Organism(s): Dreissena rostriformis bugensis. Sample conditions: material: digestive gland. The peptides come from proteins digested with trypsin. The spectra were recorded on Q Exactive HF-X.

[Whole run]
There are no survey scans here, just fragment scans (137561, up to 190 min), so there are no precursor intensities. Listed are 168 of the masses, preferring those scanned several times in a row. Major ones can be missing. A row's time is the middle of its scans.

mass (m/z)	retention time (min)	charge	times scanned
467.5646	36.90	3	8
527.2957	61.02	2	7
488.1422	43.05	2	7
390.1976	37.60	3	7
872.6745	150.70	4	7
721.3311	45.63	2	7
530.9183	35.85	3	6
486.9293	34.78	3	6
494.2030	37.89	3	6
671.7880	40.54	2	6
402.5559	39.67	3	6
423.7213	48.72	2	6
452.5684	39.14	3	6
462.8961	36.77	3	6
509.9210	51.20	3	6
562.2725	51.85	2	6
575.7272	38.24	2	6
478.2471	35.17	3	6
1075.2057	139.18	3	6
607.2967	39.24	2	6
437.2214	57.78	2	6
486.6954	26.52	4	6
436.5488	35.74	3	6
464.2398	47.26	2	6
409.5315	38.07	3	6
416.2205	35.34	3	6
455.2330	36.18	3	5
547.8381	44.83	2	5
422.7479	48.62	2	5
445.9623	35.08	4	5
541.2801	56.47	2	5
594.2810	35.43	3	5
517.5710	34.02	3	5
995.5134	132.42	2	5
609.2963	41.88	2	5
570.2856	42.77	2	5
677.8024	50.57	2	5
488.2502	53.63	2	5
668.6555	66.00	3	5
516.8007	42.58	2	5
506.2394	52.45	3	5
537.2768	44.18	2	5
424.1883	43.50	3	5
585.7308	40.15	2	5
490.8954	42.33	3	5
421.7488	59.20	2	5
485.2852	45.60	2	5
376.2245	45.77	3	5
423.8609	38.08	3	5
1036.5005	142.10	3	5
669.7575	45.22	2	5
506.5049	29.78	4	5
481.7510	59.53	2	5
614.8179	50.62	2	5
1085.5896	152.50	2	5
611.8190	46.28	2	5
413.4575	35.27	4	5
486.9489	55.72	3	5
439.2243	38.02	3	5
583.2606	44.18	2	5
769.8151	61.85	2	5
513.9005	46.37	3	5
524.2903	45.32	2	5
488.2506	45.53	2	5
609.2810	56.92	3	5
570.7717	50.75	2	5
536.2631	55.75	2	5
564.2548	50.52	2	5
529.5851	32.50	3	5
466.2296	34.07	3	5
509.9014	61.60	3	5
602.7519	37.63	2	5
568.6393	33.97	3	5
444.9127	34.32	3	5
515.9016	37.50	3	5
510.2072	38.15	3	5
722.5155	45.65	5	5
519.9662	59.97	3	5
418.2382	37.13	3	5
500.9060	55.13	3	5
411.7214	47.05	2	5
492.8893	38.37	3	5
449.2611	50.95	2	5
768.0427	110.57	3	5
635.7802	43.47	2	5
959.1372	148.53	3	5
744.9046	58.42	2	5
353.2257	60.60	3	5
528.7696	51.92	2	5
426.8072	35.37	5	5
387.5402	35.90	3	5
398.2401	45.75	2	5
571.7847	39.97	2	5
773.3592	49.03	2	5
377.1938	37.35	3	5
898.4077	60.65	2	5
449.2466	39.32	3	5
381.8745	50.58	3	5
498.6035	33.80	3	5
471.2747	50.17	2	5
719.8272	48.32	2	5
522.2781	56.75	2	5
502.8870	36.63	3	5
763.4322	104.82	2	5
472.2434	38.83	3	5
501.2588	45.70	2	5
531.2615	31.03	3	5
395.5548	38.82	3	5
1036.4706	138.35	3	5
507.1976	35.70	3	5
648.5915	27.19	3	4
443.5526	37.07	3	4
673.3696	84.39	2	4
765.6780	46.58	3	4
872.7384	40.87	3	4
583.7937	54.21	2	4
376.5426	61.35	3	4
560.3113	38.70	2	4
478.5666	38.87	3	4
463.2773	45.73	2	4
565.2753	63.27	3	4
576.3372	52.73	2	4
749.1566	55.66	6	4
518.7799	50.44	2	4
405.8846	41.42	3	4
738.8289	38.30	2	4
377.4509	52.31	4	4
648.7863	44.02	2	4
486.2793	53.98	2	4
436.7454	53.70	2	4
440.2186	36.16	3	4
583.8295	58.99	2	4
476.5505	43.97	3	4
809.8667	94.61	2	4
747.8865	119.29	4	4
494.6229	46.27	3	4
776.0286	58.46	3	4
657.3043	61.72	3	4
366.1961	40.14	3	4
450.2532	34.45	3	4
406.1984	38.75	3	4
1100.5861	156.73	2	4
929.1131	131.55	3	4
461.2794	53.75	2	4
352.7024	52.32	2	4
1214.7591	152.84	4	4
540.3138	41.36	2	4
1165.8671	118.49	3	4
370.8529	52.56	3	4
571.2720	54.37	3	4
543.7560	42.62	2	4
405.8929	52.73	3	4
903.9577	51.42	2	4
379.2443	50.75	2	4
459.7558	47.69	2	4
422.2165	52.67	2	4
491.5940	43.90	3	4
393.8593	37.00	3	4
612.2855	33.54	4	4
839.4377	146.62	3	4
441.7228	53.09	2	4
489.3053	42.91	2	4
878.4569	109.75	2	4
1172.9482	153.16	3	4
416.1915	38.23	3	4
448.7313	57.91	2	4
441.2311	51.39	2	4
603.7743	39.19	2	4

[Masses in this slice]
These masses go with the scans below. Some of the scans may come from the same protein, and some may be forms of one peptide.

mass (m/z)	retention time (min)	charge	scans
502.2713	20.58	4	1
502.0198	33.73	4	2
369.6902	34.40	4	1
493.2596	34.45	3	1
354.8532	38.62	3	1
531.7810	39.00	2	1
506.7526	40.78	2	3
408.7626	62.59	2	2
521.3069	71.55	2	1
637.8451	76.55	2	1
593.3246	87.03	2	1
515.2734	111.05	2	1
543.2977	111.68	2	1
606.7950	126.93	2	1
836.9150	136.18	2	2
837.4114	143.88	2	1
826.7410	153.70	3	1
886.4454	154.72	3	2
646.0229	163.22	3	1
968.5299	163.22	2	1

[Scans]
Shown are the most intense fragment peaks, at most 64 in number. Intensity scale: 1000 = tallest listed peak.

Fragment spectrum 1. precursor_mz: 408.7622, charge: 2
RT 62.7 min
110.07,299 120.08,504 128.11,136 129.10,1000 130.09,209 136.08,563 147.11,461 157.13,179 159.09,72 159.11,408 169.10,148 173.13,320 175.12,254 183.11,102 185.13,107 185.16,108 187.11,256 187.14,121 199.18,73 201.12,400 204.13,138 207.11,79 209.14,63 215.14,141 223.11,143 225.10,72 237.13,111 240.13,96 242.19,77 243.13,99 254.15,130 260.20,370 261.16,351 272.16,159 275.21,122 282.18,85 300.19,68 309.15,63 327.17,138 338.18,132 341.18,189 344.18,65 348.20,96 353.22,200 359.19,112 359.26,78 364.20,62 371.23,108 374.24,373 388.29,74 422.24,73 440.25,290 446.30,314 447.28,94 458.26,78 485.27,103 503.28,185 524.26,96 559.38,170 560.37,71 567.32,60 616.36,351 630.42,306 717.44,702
Call: VSAISVIK
ID confidence: 0.99
Interpreted peaks:
- y1-H2O, 129.10
- y1-NH3, 130.09
- y1, 147.11
- a2, 159.11
- b2-H2O, 169.10
- b2, 187.11
- y4-NH3++, 215.14
- b3-H2O, 240.13
- y2-H2O, 242.19
- SAI-H2O internal, 254.15
- y2, 260.20
- SAI internal, 272.16
- ISV-H2O internal, 282.18
- ISV internal, 300.19
- b4-H2O, 353.22
- SAIS internal, 359.19
- y3, 359.26
- b4, 371.23
- b5-H2O, 440.25
- y4, 446.30
- b5, 458.26
- y5, 559.38
- y6, 630.42

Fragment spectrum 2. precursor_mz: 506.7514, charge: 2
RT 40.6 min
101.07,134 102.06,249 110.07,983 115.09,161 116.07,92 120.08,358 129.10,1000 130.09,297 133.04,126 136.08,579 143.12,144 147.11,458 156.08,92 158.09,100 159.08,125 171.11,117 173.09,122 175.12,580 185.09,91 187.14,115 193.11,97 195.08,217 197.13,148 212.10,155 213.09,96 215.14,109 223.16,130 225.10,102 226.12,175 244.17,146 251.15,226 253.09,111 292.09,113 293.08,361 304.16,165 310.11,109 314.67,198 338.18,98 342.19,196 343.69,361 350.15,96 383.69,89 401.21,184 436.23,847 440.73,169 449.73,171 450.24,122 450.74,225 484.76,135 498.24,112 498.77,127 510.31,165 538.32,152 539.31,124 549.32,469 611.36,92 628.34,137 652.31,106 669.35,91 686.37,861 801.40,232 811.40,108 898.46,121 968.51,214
Call: NPDHIGGFR
ID confidence: 0.99
Interpreted peaks:
- imm. H, 110.07
- imm. F, 120.08
- IG-CO internal, 143.12
- y1-NH3, 158.09
- IG internal, 171.11
- y1, 175.12
- PD-CO internal, 185.09
- b2-NH3, 195.08
- b2, 212.10
- PD internal, 213.09
- HI-CO internal, 223.16
- DH-CO internal, 225.10
- HI internal, 251.15
- DH internal, 253.09
- b3-NH3, 310.11
- y6++, 343.69
- PDH internal, 350.15
- y4, 436.23
- y8-H2O++, 440.73
- y8++, 449.73
- precursor-NH3++, 498.24
- y5, 549.32
- y6-NH3, 669.35
- y6, 686.37
- y7, 801.40
- y8, 898.46

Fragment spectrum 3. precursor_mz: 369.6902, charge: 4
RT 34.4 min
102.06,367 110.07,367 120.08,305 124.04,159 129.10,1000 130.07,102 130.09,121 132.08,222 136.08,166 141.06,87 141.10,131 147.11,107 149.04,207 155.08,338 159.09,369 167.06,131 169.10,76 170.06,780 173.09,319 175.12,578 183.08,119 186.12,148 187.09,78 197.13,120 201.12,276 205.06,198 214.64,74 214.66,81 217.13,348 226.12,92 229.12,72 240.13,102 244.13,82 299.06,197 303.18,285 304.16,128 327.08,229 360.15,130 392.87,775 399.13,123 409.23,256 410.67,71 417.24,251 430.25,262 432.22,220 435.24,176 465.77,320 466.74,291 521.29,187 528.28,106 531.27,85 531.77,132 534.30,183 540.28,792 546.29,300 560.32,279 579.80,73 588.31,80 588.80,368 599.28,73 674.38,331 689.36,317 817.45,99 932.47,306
Call: VEAPFDKEKEQR
ID confidence: 0.90
Interpreted peaks:
- imm. E, 102.06
- imm. F, 120.08
- y1, 175.12
- a2, 201.12
- b2, 229.12
- y2, 303.18
- PFD internal, 360.15
- y9+++, 392.87
- y6++, 409.23
- y3, 432.22
- y7++, 466.74
- y8-H2O++, 531.27
- y8-NH3++, 531.77
- y8++, 540.28
- y4, 560.32
- y9-H2O++, 579.80
- y9++, 588.80
- y5, 689.36
- y6, 817.45
- y7, 932.47

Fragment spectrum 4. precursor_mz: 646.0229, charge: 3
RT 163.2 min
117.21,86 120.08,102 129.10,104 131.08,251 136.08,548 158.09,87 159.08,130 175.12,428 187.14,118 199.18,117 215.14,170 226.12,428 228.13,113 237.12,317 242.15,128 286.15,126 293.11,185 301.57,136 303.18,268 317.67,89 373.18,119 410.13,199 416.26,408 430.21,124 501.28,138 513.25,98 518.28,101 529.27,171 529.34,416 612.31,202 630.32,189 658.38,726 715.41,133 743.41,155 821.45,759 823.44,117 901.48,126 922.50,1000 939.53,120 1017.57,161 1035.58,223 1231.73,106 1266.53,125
Call: SAPQFGVTLLTYELLQR
ID confidence: 0.98
Interpreted peaks:
- imm. F, 120.08
- a2, 131.08
- imm. Y, 136.08
- y1-NH3, 158.09
- b2, 159.08
- y1, 175.12
- TL-CO internal, 187.14
- TL internal, 215.14
- PQ internal, 226.12
- a3, 228.13
- LQ internal, 242.15
- y2-NH3, 286.15
- YE internal, 293.11
- y2, 303.18
- y3, 416.26
- PQFG internal, 430.21
- b5-H2O, 513.25
- y4, 529.34
- PQFGVT internal, 630.32
- y5, 658.38
- y6, 821.45
- b9, 901.48
- y7, 922.50
- y8-H2O, 1017.57
- y8, 1035.58

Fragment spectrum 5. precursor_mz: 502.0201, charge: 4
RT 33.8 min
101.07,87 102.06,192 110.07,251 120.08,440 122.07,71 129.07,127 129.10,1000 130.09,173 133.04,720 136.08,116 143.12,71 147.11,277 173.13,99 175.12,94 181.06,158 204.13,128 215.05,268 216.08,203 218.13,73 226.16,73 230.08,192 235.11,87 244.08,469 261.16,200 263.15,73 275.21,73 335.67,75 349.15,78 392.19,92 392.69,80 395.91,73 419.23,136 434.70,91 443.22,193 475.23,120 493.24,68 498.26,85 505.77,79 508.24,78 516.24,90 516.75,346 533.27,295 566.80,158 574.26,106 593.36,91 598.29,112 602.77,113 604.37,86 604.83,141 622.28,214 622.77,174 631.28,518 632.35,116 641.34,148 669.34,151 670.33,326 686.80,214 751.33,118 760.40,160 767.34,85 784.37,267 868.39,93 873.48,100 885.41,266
Call: RPEGSAAKPTHLQEQLSR
ID confidence: 0.90
Interpreted peaks:
- imm. Q, 101.07
- imm. E, 102.06
- imm. H, 110.07
- y1, 175.12
- b10++, 498.26
- y8++, 505.77
- b11++, 566.80
- b6, 598.29
- y10++, 604.83
- y5, 632.35
- a7, 641.34
- b7, 669.34
- y6, 760.40
- y7, 873.48

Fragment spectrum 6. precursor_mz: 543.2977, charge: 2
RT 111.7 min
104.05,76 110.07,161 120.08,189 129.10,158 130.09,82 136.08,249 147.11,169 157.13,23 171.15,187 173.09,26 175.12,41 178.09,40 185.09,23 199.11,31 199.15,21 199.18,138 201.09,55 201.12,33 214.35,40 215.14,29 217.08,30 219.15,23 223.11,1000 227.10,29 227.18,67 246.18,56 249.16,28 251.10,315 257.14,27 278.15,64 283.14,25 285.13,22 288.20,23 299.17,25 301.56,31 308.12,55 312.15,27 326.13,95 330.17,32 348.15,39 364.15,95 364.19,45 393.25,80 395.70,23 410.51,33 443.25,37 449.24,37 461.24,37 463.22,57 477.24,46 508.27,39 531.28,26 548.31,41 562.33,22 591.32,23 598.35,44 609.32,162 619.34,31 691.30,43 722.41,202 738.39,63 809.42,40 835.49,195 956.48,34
Call: SYLLTDFVK
ID confidence: 0.99
Interpreted peaks:
- imm. F, 120.08
- y1-H2O, 129.10
- y1-NH3, 130.09
- imm. Y, 136.08
- y1, 147.11
- LL-CO internal, 199.18
- LT internal, 215.14
- TD internal, 217.08
- a2, 223.11
- LL internal, 227.18
- y2, 246.18
- b2, 251.10
- LTD-H2O internal, 312.15
- LTD internal, 330.17
- TDF internal, 364.15
- b3, 364.19
- y3, 393.25
- LLTD internal, 443.25
- TDFV internal, 463.22
- LTDF internal, 477.24
- y4, 508.27
- y5-H2O, 591.32
- y5, 609.32
- y6, 722.41
- y7, 835.49

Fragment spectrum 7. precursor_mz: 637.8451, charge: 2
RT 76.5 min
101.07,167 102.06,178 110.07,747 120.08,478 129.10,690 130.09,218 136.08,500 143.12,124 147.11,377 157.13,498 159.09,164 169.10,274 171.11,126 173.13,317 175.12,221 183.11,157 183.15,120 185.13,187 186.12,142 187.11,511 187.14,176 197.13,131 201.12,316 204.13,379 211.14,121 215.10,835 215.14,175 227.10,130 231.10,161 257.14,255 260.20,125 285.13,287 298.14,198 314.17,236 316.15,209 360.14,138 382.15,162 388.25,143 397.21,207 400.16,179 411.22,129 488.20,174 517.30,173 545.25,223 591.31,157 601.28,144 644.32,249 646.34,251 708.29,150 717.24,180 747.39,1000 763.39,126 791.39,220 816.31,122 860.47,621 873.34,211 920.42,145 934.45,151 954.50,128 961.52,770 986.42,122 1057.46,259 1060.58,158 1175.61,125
Call: VDVTLTEEQIK
ID confidence: 0.99
Interpreted peaks:
- imm. Q, 101.07
- imm. E, 102.06
- y1-H2O, 129.10
- y1-NH3, 130.09
- y1, 147.11
- a2, 187.11
- b2, 215.10
- y2, 260.20
- DVT-H2O internal, 298.14
- b3, 314.17
- DVT internal, 316.15
- TEE internal, 360.14
- y3, 388.25
- b4-H2O, 397.21
- TEEQ internal, 488.20
- y4, 517.30
- y5, 646.34
- y6, 747.39
- y7, 860.47
- y8, 961.52
- y9, 1060.58
- y10, 1175.61

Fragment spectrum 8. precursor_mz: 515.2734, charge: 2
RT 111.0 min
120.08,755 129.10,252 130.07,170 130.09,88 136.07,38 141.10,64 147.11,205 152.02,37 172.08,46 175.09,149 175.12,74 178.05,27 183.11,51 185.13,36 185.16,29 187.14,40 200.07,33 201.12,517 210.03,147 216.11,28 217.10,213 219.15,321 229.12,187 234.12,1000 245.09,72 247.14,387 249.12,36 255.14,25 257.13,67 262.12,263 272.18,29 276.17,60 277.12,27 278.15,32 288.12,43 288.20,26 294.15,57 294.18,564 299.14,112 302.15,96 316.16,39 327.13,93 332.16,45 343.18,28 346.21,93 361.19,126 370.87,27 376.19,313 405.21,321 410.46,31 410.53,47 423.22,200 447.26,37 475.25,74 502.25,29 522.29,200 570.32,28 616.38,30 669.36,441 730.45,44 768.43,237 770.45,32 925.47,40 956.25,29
Call: NFVFVEFK
ID confidence: 0.99
Interpreted peaks:
- imm. F, 120.08
- y1-H2O, 129.10
- y1-NH3, 130.09
- y1, 147.11
- VE-CO internal, 201.12
- FV-CO internal, 219.15
- VE internal, 229.12
- a2, 234.12
- b2-NH3, 245.09
- FV internal, 247.14
- EF-CO internal, 249.12
- b2, 262.12
- y2-H2O, 276.17
- EF internal, 277.12
- y2, 294.18
- b3-H2O, 343.18
- VFV internal, 346.21
- b3, 361.19
- FVE internal, 376.19
- y3-H2O, 405.21
- y3, 423.22
- VFVE internal, 475.25
- y4, 522.29
- y5, 669.36
- y6, 768.43

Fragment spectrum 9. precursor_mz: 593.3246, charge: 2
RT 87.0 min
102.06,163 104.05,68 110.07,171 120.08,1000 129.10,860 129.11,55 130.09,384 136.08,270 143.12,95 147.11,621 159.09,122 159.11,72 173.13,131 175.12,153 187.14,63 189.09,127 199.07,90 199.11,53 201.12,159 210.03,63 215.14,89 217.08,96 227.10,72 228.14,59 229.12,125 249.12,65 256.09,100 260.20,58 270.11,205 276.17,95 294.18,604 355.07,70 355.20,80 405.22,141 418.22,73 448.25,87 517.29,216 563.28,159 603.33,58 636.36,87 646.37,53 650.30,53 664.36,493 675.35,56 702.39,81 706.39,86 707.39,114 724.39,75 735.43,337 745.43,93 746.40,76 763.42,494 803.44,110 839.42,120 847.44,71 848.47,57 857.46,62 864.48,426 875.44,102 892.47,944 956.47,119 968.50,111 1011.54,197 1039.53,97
Against scan 8, this peptide measures about 156.10 Da heavier. Shared peaks include that scan's y1 and y2. Shifted by that mass: that scan's b2 to 418.22 (b3 here), b3 to 517.29 (b4 here).
Call: RNFVFVEFK
ID confidence: 0.99
Interpreted peaks:
- imm. E, 102.06
- imm. F, 120.08
- y1-H2O, 129.10
- a1, 129.11
- y1-NH3, 130.09
- y1, 147.11
- VE-CO internal, 201.12
- VE internal, 229.12
- y2-H2O, 276.17
- y2, 294.18
- y3-H2O, 405.22
- b3, 418.22
- b4, 517.29
- a5, 636.36
- b5, 664.36
- a6, 735.43
- b6-NH3, 746.40
- b6, 763.42
- a7, 864.48
- b7-NH3, 875.44
- b7, 892.47
- y8-H2O, 1011.54
- b8, 1039.53

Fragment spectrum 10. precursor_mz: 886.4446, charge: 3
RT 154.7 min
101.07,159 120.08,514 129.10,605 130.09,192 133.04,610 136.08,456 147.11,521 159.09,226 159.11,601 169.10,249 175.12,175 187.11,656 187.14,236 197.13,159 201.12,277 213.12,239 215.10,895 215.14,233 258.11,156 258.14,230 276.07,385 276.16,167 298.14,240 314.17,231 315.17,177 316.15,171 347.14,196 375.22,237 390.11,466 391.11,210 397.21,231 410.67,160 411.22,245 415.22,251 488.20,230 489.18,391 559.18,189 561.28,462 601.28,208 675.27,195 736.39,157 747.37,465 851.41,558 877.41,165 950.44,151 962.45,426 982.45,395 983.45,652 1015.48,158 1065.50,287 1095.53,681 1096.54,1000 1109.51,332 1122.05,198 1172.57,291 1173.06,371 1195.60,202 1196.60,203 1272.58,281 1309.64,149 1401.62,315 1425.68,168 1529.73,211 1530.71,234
Compared with scan 7, this peptide measures about 1382.64 Da heavier. The peaks in common include that scan's b2, b3 and y1.
Call: VDVTLTEEQIKEYFSQWGEVEK
ID confidence: 0.90
Interpreted peaks:
- imm. Q, 101.07
- imm. F, 120.08
- y1-H2O, 129.10
- y1-NH3, 130.09
- imm. Y, 136.08
- y1, 147.11
- imm. W, 159.09
- a2, 187.11
- TL-CO internal, 187.14
- TL-H2O internal, 197.13
- VT internal, 201.12
- b2, 215.10
- TL internal, 215.14
- EQ internal, 258.11
- y2-H2O, 258.14
- y2, 276.16
- DVT-H2O internal, 298.14
- b3, 314.17
- DVT internal, 316.15
- y3, 375.22
- b4-H2O, 397.21
- b4, 415.22
- TEEQ internal, 488.20
- y5, 561.28
- y6, 747.37
- y14-NH3++, 877.41
- y15++, 950.44
- y8, 962.45
- b9, 1015.48
- y17++, 1065.50
- y9, 1109.51
- y18++, 1122.05
- y19++, 1172.57
- y10, 1272.58
- y11, 1401.62
- y12, 1529.73
Looks chimeric with: SVC(+57.02)DNVLMDFDDLVK [z=2] - b3 347.14, b6 675.27, y6 736.39, y7 851.41, y8 982.45, y9 1095.53

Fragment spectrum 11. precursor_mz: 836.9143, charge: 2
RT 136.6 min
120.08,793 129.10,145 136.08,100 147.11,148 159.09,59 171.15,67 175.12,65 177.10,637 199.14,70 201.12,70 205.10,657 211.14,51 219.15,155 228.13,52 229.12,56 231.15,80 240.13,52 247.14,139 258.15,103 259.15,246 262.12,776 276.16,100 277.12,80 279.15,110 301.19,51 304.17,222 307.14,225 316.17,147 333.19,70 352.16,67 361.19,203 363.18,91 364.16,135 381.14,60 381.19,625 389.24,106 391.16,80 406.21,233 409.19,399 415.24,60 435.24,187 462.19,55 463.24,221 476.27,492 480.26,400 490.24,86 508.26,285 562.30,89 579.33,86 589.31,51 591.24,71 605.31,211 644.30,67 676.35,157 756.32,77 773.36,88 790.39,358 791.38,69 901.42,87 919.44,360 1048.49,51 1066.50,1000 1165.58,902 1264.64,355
Call: GFGFVVFENAESLEK
ID confidence: 0.99
Interpreted peaks:
- imm. F, 120.08
- y1-H2O, 129.10
- y1, 147.11
- VV-CO internal, 171.15
- a2, 177.10
- VV internal, 199.14
- SL internal, 201.12
- b2, 205.10
- FV-CO internal, 219.15
- FV internal, 247.14
- y2-H2O, 258.15
- b3, 262.12
- y2, 276.16
- FE internal, 277.12
- GFV internal, 304.17
- FGF internal, 352.16
- a4, 381.19
- y3, 389.24
- FEN internal, 391.16
- b4, 409.19
- y4, 476.27
- a5, 480.26
- b5, 508.26
- b6-H2O, 589.31
- y5, 605.31
- y6, 676.35
- y7, 790.39
- y8-H2O, 901.42
- y8, 919.44
- y9-H2O, 1048.49
- y9, 1066.50
- y10, 1165.58
- y11, 1264.64

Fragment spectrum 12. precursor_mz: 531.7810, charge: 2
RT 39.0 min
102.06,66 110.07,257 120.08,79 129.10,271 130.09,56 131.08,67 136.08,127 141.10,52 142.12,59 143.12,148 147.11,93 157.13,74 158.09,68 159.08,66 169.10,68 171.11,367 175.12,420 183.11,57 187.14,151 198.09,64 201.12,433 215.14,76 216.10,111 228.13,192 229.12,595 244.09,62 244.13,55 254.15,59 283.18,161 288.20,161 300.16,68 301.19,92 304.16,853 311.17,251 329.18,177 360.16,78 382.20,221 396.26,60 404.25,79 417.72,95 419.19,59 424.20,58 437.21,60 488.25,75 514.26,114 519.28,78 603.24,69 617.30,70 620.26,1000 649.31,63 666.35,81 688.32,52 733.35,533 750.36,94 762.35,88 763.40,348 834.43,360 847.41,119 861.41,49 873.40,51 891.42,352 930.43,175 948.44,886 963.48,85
Compared with scan 3, the neutral mass is about 413.18 Da lighter. Recurring here: scan 3's b2. Moved by the same mass, divided by the ion's charge: scan 3's y7 to 519.28 (y4 here), y9++ to 382.20 (y6++ here).
Call: VEAPFDKEK
ID confidence: 0.90
Interpreted peaks:
- imm. E, 102.06
- imm. F, 120.08
- y1-H2O, 129.10
- y1-NH3, 130.09
- y1, 147.11
- a2, 201.12
- b2, 229.12
- b3, 300.16
- PFD internal, 360.16
- y6++, 382.20
- y3, 404.25
- y7++, 417.72
- PFDK internal, 488.25
- y4, 519.28
- PFDKE internal, 617.30
- y5, 666.35
- y6, 763.40
- y8, 963.48
Looks chimeric with: LGGTLSNDER [z=2] - b2 171.11, y1 175.12, b3 228.13, y2 304.16, b4 329.18, y3 419.19, y5 620.26, y6 733.35, y8 891.42, y9 948.44

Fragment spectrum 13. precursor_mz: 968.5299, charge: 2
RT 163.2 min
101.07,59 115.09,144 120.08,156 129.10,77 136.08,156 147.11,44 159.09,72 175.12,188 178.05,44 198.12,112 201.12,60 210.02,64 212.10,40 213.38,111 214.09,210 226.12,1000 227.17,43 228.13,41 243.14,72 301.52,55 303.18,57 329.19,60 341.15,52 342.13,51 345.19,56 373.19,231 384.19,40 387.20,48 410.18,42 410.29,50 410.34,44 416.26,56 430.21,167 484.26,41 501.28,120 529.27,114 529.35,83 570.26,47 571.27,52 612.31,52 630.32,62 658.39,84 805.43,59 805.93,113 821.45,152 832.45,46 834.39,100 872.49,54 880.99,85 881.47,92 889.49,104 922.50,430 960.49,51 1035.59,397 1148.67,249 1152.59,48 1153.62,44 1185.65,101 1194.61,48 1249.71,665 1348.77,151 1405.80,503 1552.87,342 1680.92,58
Same neutral mass as scan 4, in a different charge state and at about the same time. Shared peaks include scan 4's y1, y2, y3, y4, y5, y6, y7 and y8.
Call: SAPQFGVTLLTYELLQR
ID confidence: 0.99
Interpreted peaks:
- imm. Q, 101.07
- imm. F, 120.08
- imm. Y, 136.08
- y1, 175.12
- PQ-CO internal, 198.12
- VT internal, 201.12
- PQ internal, 226.12
- LL internal, 227.17
- a3, 228.13
- y2, 303.18
- PQF internal, 373.19
- b4, 384.19
- y3, 416.26
- PQFG internal, 430.21
- PQFGV internal, 529.27
- y4, 529.35
- b6-H2O, 570.26
- PQFGVT internal, 630.32
- y5, 658.39
- y6, 821.45
- y14-NH3++, 832.45
- y15-NH3++, 880.99
- y15++, 889.49
- y7, 922.50
- y8, 1035.59
- y9, 1148.67
- y10, 1249.71
- y11, 1348.77
- y12, 1405.80
- y13, 1552.87
- y14, 1680.92

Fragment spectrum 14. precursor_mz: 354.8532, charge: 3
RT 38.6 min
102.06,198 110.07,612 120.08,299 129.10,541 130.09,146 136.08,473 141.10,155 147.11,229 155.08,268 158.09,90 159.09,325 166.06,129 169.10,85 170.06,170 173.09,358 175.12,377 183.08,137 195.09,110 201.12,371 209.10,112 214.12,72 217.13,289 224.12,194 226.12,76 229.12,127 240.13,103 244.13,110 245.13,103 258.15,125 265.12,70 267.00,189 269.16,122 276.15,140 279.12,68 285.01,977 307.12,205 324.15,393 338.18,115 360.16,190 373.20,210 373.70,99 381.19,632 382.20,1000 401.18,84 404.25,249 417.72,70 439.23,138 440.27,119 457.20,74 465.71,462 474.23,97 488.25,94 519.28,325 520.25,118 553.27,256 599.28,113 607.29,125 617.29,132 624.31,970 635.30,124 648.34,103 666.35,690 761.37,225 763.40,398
The same neutral mass as scan 12, at another charge and at about the same time. Recurring here: scan 12's b2, y1, y3, y4, y5, y6, y6++ and y7++.
Call: VEAPFDKEK
ID confidence: 0.99
Interpreted peaks:
- imm. E, 102.06
- imm. F, 120.08
- y1-H2O, 129.10
- y1-NH3, 130.09
- y1, 147.11
- a2, 201.12
- b2, 229.12
- y2-H2O, 258.15
- y2, 276.15
- PFD internal, 360.16
- y6-H2O++, 373.20
- y6++, 382.20
- y3, 404.25
- y7++, 417.72
- PFDK internal, 488.25
- y4, 519.28
- PFDKE internal, 617.29
- y5-H2O, 648.34
- y5, 666.35
- y6, 763.40
Looks chimeric with: IWHANTYR [z=3] - y1 175.12, y2 338.18, y3 439.23, y4 553.27, y5 624.31, y6 761.37

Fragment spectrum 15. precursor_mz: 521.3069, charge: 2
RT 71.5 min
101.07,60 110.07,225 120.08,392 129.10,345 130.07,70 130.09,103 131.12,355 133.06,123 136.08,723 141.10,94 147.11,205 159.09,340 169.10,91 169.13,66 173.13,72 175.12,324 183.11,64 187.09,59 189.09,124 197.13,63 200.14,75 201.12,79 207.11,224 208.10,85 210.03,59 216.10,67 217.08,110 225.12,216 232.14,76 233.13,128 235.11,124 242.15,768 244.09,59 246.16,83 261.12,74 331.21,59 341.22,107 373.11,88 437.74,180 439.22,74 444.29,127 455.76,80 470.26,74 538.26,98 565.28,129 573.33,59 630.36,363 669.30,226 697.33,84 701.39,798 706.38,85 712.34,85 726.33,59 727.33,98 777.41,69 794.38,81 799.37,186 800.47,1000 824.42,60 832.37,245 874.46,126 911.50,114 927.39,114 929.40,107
Call: LQVAGEIVGR
ID confidence: 0.99
Interpreted peaks:
- imm. Q, 101.07
- y1, 175.12
- b2-NH3, 225.12
- y2, 232.14
- b2, 242.15
- y3, 331.21
- b3, 341.22
- y4, 444.29
- y9-H2O++, 455.76
- y5, 573.33
- y6, 630.36
- y7, 701.39
- y8, 800.47
- y9-NH3, 911.50

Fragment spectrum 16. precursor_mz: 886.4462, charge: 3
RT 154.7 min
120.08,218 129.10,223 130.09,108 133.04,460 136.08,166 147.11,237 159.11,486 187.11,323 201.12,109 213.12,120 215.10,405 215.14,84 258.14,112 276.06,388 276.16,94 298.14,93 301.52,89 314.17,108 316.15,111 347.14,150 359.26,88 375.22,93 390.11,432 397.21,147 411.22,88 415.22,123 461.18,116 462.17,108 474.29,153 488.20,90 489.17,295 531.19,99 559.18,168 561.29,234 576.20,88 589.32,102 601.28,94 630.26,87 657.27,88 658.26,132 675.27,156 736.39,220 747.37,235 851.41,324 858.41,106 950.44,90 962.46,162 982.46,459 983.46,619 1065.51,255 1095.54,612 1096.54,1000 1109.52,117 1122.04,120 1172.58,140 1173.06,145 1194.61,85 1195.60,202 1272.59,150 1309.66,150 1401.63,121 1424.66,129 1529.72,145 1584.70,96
The same precursor as scan 10 and at about the same time. Shared peaks include scan 10's y9, y10, y11, y12, y15++, y17++, y18++ and y19++.
Call: VDVTLTEEQIKEYFSQWGEVEK
ID confidence: 0.90
Interpreted peaks:
- imm. F, 120.08
- y1-H2O, 129.10
- y1-NH3, 130.09
- imm. Y, 136.08
- y1, 147.11
- a2, 187.11
- b2, 215.10
- y2-H2O, 258.14
- y2, 276.16
- DVT-H2O internal, 298.14
- b3, 314.17
- DVT internal, 316.15
- y3, 375.22
- b4-H2O, 397.21
- b4, 415.22
- TEEQ internal, 488.20
- y5, 561.29
- y6, 747.37
- y7-NH3, 858.41
- y15++, 950.44
- y8, 962.46
- y17++, 1065.51
- y9, 1109.52
- y18++, 1122.04
- y19++, 1172.58
- y10, 1272.59
- y11, 1401.63
- y12, 1529.72
Looks chimeric with: SVC(+57.02)DNVLMDFDDLVK [z=2] - b3 347.14, y3 359.26, y4 474.29, y5 589.32, b6 675.27, y6 736.39, y7 851.41, y8 982.46, y9 1095.54, y10 1194.61

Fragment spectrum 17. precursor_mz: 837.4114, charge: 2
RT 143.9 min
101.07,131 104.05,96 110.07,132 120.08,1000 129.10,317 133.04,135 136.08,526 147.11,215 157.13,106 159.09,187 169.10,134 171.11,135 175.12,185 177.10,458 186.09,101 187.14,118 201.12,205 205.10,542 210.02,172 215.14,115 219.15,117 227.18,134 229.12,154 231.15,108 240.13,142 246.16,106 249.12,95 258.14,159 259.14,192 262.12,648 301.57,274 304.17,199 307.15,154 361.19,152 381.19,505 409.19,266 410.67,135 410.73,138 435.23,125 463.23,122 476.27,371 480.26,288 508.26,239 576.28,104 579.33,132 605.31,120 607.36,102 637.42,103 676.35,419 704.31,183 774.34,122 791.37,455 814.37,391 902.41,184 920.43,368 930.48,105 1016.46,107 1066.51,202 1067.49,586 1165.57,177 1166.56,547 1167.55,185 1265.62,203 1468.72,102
Compared with scan 11, the neutral mass is about 0.99 Da heavier. Shared peaks include scan 11's b2, b3, b4, b5, y1, y4, y5 and y6. Shifted by that mass: that scan's y7 to 791.37, y8 to 920.43, y9 to 1067.49, y10 to 1166.56, y11 to 1265.62.
Call: GFGFVVFEN(+0.98)AESLEK
ID confidence: 0.99
Interpreted peaks:
- imm. F, 120.08
- y1-H2O, 129.10
- y1, 147.11
- a2, 177.10
- SL internal, 201.12
- b2, 205.10
- y2-H2O, 258.14
- b3, 262.12
- GFV internal, 304.17
- a4, 381.19
- b4, 409.19
- y4, 476.27
- a5, 480.26
- b5, 508.26
- y5, 605.31
- y6, 676.35
- y7-NH3, 774.34
- y7, 791.37
- y8-H2O, 902.41
- y8, 920.43
- y9, 1067.49
- y10, 1166.56
- y11, 1265.62

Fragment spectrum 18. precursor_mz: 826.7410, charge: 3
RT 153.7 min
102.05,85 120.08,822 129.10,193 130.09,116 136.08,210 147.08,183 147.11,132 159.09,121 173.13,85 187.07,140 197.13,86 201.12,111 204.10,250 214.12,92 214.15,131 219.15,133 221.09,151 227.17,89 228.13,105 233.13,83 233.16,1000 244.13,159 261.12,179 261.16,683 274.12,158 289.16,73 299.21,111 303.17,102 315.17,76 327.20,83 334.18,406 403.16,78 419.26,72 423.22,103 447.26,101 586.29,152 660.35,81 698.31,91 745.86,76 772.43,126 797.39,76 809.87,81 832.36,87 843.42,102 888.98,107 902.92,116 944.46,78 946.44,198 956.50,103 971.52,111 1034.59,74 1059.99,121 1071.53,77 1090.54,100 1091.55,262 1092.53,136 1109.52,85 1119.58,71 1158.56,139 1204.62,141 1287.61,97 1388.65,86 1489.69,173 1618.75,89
Call: LFVGGISWETSE(+14.02)SDLKEYFEK
ID confidence: 0.65
Interpreted peaks:
- imm. E, 102.05
- imm. F, 120.08
- y1-H2O, 129.10
- y1-NH3, 130.09
- imm. Y, 136.08
- y1, 147.11
- imm. W, 159.09
- IS-CO internal, 173.13
- IS internal, 201.12
- VGG internal, 214.12
- GGI internal, 228.13
- a2, 233.16
- b2, 261.16
- SW internal, 274.12
- GGIS internal, 315.17
- VGGI internal, 327.20
- SWE internal, 403.16
- y3, 423.22
- y4, 586.29
- y5-NH3, 698.31
- y13++, 809.87
- y6, 843.42
- y14++, 902.92
- y15++, 946.44
- y7, 956.50
- y18++, 1059.99
- y8, 1071.53
- b10, 1090.54
- y19++, 1109.52
- y9, 1158.56
- y11, 1388.65
- y12, 1489.69
- y13, 1618.75

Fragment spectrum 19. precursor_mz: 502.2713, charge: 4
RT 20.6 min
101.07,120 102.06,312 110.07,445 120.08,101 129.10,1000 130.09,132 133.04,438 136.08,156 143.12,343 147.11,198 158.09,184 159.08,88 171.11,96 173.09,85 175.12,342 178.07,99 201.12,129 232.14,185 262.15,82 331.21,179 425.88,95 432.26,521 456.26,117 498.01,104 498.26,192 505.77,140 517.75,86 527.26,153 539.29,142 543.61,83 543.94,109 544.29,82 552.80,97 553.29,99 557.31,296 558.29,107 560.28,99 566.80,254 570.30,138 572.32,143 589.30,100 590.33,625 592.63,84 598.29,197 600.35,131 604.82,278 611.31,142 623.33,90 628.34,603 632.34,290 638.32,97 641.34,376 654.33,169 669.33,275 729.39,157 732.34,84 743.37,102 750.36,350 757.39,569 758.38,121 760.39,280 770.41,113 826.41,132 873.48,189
Call: RPEGSAAKPTHLQEQLSR at M+1
ID confidence: 0.99
Interpreted peaks:
- imm. Q, 101.07
- imm. E, 102.06
- imm. H, 110.07
- y1-NH3, 158.09
- y1, 175.12
- y2, 262.15
- y8++, 505.77
- b5, 527.26
- b15+++, 544.29
- b11++, 566.80
- a6, 570.30
- b6, 598.29
- y10++, 604.82
- b12++, 623.33
- y5, 632.34
- a7, 641.34
- b7, 669.33
- y6-NH3, 743.37
- y6, 760.39
- y7, 873.48

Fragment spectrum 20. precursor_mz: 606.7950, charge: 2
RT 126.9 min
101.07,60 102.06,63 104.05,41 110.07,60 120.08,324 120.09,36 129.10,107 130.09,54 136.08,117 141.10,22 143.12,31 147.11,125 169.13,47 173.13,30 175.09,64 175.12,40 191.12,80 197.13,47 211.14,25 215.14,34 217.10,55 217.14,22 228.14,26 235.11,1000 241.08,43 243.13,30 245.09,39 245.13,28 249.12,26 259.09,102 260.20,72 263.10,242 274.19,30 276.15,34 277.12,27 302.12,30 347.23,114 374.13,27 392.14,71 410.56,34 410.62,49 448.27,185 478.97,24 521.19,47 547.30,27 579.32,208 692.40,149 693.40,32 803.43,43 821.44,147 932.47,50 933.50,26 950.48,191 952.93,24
Call: DFEEIMTSLK
ID confidence: 0.99
Interpreted peaks:
- imm. E, 102.06
- imm. M, 104.05
- imm. F, 120.08
- y1-H2O, 129.10
- y1-NH3, 130.09
- y1, 147.11
- EI-CO internal, 215.14
- IM-CO internal, 217.14
- a2, 235.11
- EE-H2O internal, 241.08
- EI internal, 243.13
- b2-H2O, 245.09
- IM internal, 245.13
- FE-CO internal, 249.12
- EE internal, 259.09
- y2, 260.20
- b2, 263.10
- FE internal, 277.12
- y3, 347.23
- b3-H2O, 374.13
- b3, 392.14
- y4, 448.27
- b4, 521.19
- y5, 579.32
- y6, 692.40
- y7-H2O, 803.43
- y7, 821.44
- y8-H2O, 932.47
- y8, 950.48

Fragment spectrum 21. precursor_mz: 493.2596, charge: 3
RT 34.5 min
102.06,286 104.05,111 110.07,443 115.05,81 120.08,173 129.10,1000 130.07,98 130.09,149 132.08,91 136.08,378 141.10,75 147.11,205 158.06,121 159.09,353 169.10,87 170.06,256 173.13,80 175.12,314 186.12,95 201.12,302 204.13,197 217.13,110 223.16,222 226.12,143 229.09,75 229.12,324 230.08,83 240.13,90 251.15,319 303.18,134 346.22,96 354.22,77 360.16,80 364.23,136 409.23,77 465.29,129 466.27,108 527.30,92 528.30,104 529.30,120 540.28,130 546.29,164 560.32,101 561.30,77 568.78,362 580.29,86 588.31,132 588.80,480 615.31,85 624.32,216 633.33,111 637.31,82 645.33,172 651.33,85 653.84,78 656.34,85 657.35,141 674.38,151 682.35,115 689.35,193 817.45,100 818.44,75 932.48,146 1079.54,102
Call: VEAPFDKEKEQR at M+2
ID confidence: 0.99
Interpreted peaks:
- imm. E, 102.06
- imm. F, 120.08
- y1, 175.12
- a2, 201.12
- b2, 229.12
- y2, 303.18
- PFD internal, 360.16
- y6++, 409.23
- y8++, 540.28
- y4, 560.32
- y9-NH3++, 580.29
- y9++, 588.80
- y10-H2O++, 615.31
- y10++, 624.32
- b11++, 651.33
- y5, 689.35
- y6, 817.45
- y7, 932.48
- y8, 1079.54

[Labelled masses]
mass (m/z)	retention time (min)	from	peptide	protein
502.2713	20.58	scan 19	RPEGSAAKPTHLQEQLSR at M+1	EF-hand domain-containing protein (A0A9D4RIF1)
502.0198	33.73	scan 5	RPEGSAAKPTHLQEQLSR	EF-hand domain-containing protein (A0A9D4RIF1)
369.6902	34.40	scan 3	VEAPFDKEKEQR	RRM domain-containing protein (A0A9D4DFQ5)
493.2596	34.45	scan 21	VEAPFDKEKEQR at M+2	RRM domain-containing protein (A0A9D4DFQ5)
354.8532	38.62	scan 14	VEAPFDKEK	RRM domain-containing protein (A0A9D4DFQ5)
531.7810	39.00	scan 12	VEAPFDKEK	RRM domain-containing protein (A0A9D4DFQ5)
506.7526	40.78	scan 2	NPDHIGGFR	EF-hand domain-containing protein (A0A9D4RIF1)
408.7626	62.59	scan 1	VSAISVIK	EF-hand domain-containing protein (A0A9D4RIF1)
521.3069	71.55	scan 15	LQVAGEIVGR	EF-hand domain-containing protein (A0A9D4RIF1)
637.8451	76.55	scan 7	VDVTLTEEQIK	RRM domain-containing protein (A0A9D4DFQ5)
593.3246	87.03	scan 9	RNFVFVEFK	RRM domain-containing protein (A0A9D4DFQ5)
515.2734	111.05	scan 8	NFVFVEFK	RRM domain-containing protein (A0A9D4DFQ5)
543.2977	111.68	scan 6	SYLLTDFVK	EF-hand domain-containing protein (A0A9D4RIF1)
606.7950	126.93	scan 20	DFEEIMTSLK	EF-hand domain-containing protein (A0A9D4RIF1)
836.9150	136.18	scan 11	GFGFVVFENAESLEK	RRM domain-containing protein (A0A9D4DFQ5)
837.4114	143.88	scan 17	GFGFVVFEN(+0.98)AESLEK	RRM domain-containing protein (A0A9D4DFQ5)
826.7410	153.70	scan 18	LFVGGISWETSE(+14.02)SDLKEYFEK (uncertain)	RRM domain-containing protein (A0A9D4DFQ5), if the peptide is right
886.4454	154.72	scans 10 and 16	VDVTLTEEQIKEYFSQWGEVEK	RRM domain-containing protein (A0A9D4DFQ5)
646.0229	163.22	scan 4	SAPQFGVTLLTYELLQR	EF-hand domain-containing protein (A0A9D4RIF1)
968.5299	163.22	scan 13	SAPQFGVTLLTYELLQR	EF-hand domain-containing protein (A0A9D4RIF1)

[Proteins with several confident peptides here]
- Scans 1, 2, 4, 5, 6, 13, 15, 19 and 20: 7 peptides of EF-hand domain-containing protein (DPMN_031890, A0A9D4RIF1, Dreissena polymorpha). These scans cover residues 207-225, 490-499, 503-510, 624-640 and 650-676 of its 705 residues.
- Scans 3, 7, 8, 9, 10, 11, 12, 14, 16, 17 and 21: 7 peptides of RRM domain-containing protein (DPMN_181670, A0A9D4DFQ5, Dreissena polymorpha). These scans cover residues 68-82 and 121-163 of its 333 residues. Scan 18 may belong here too.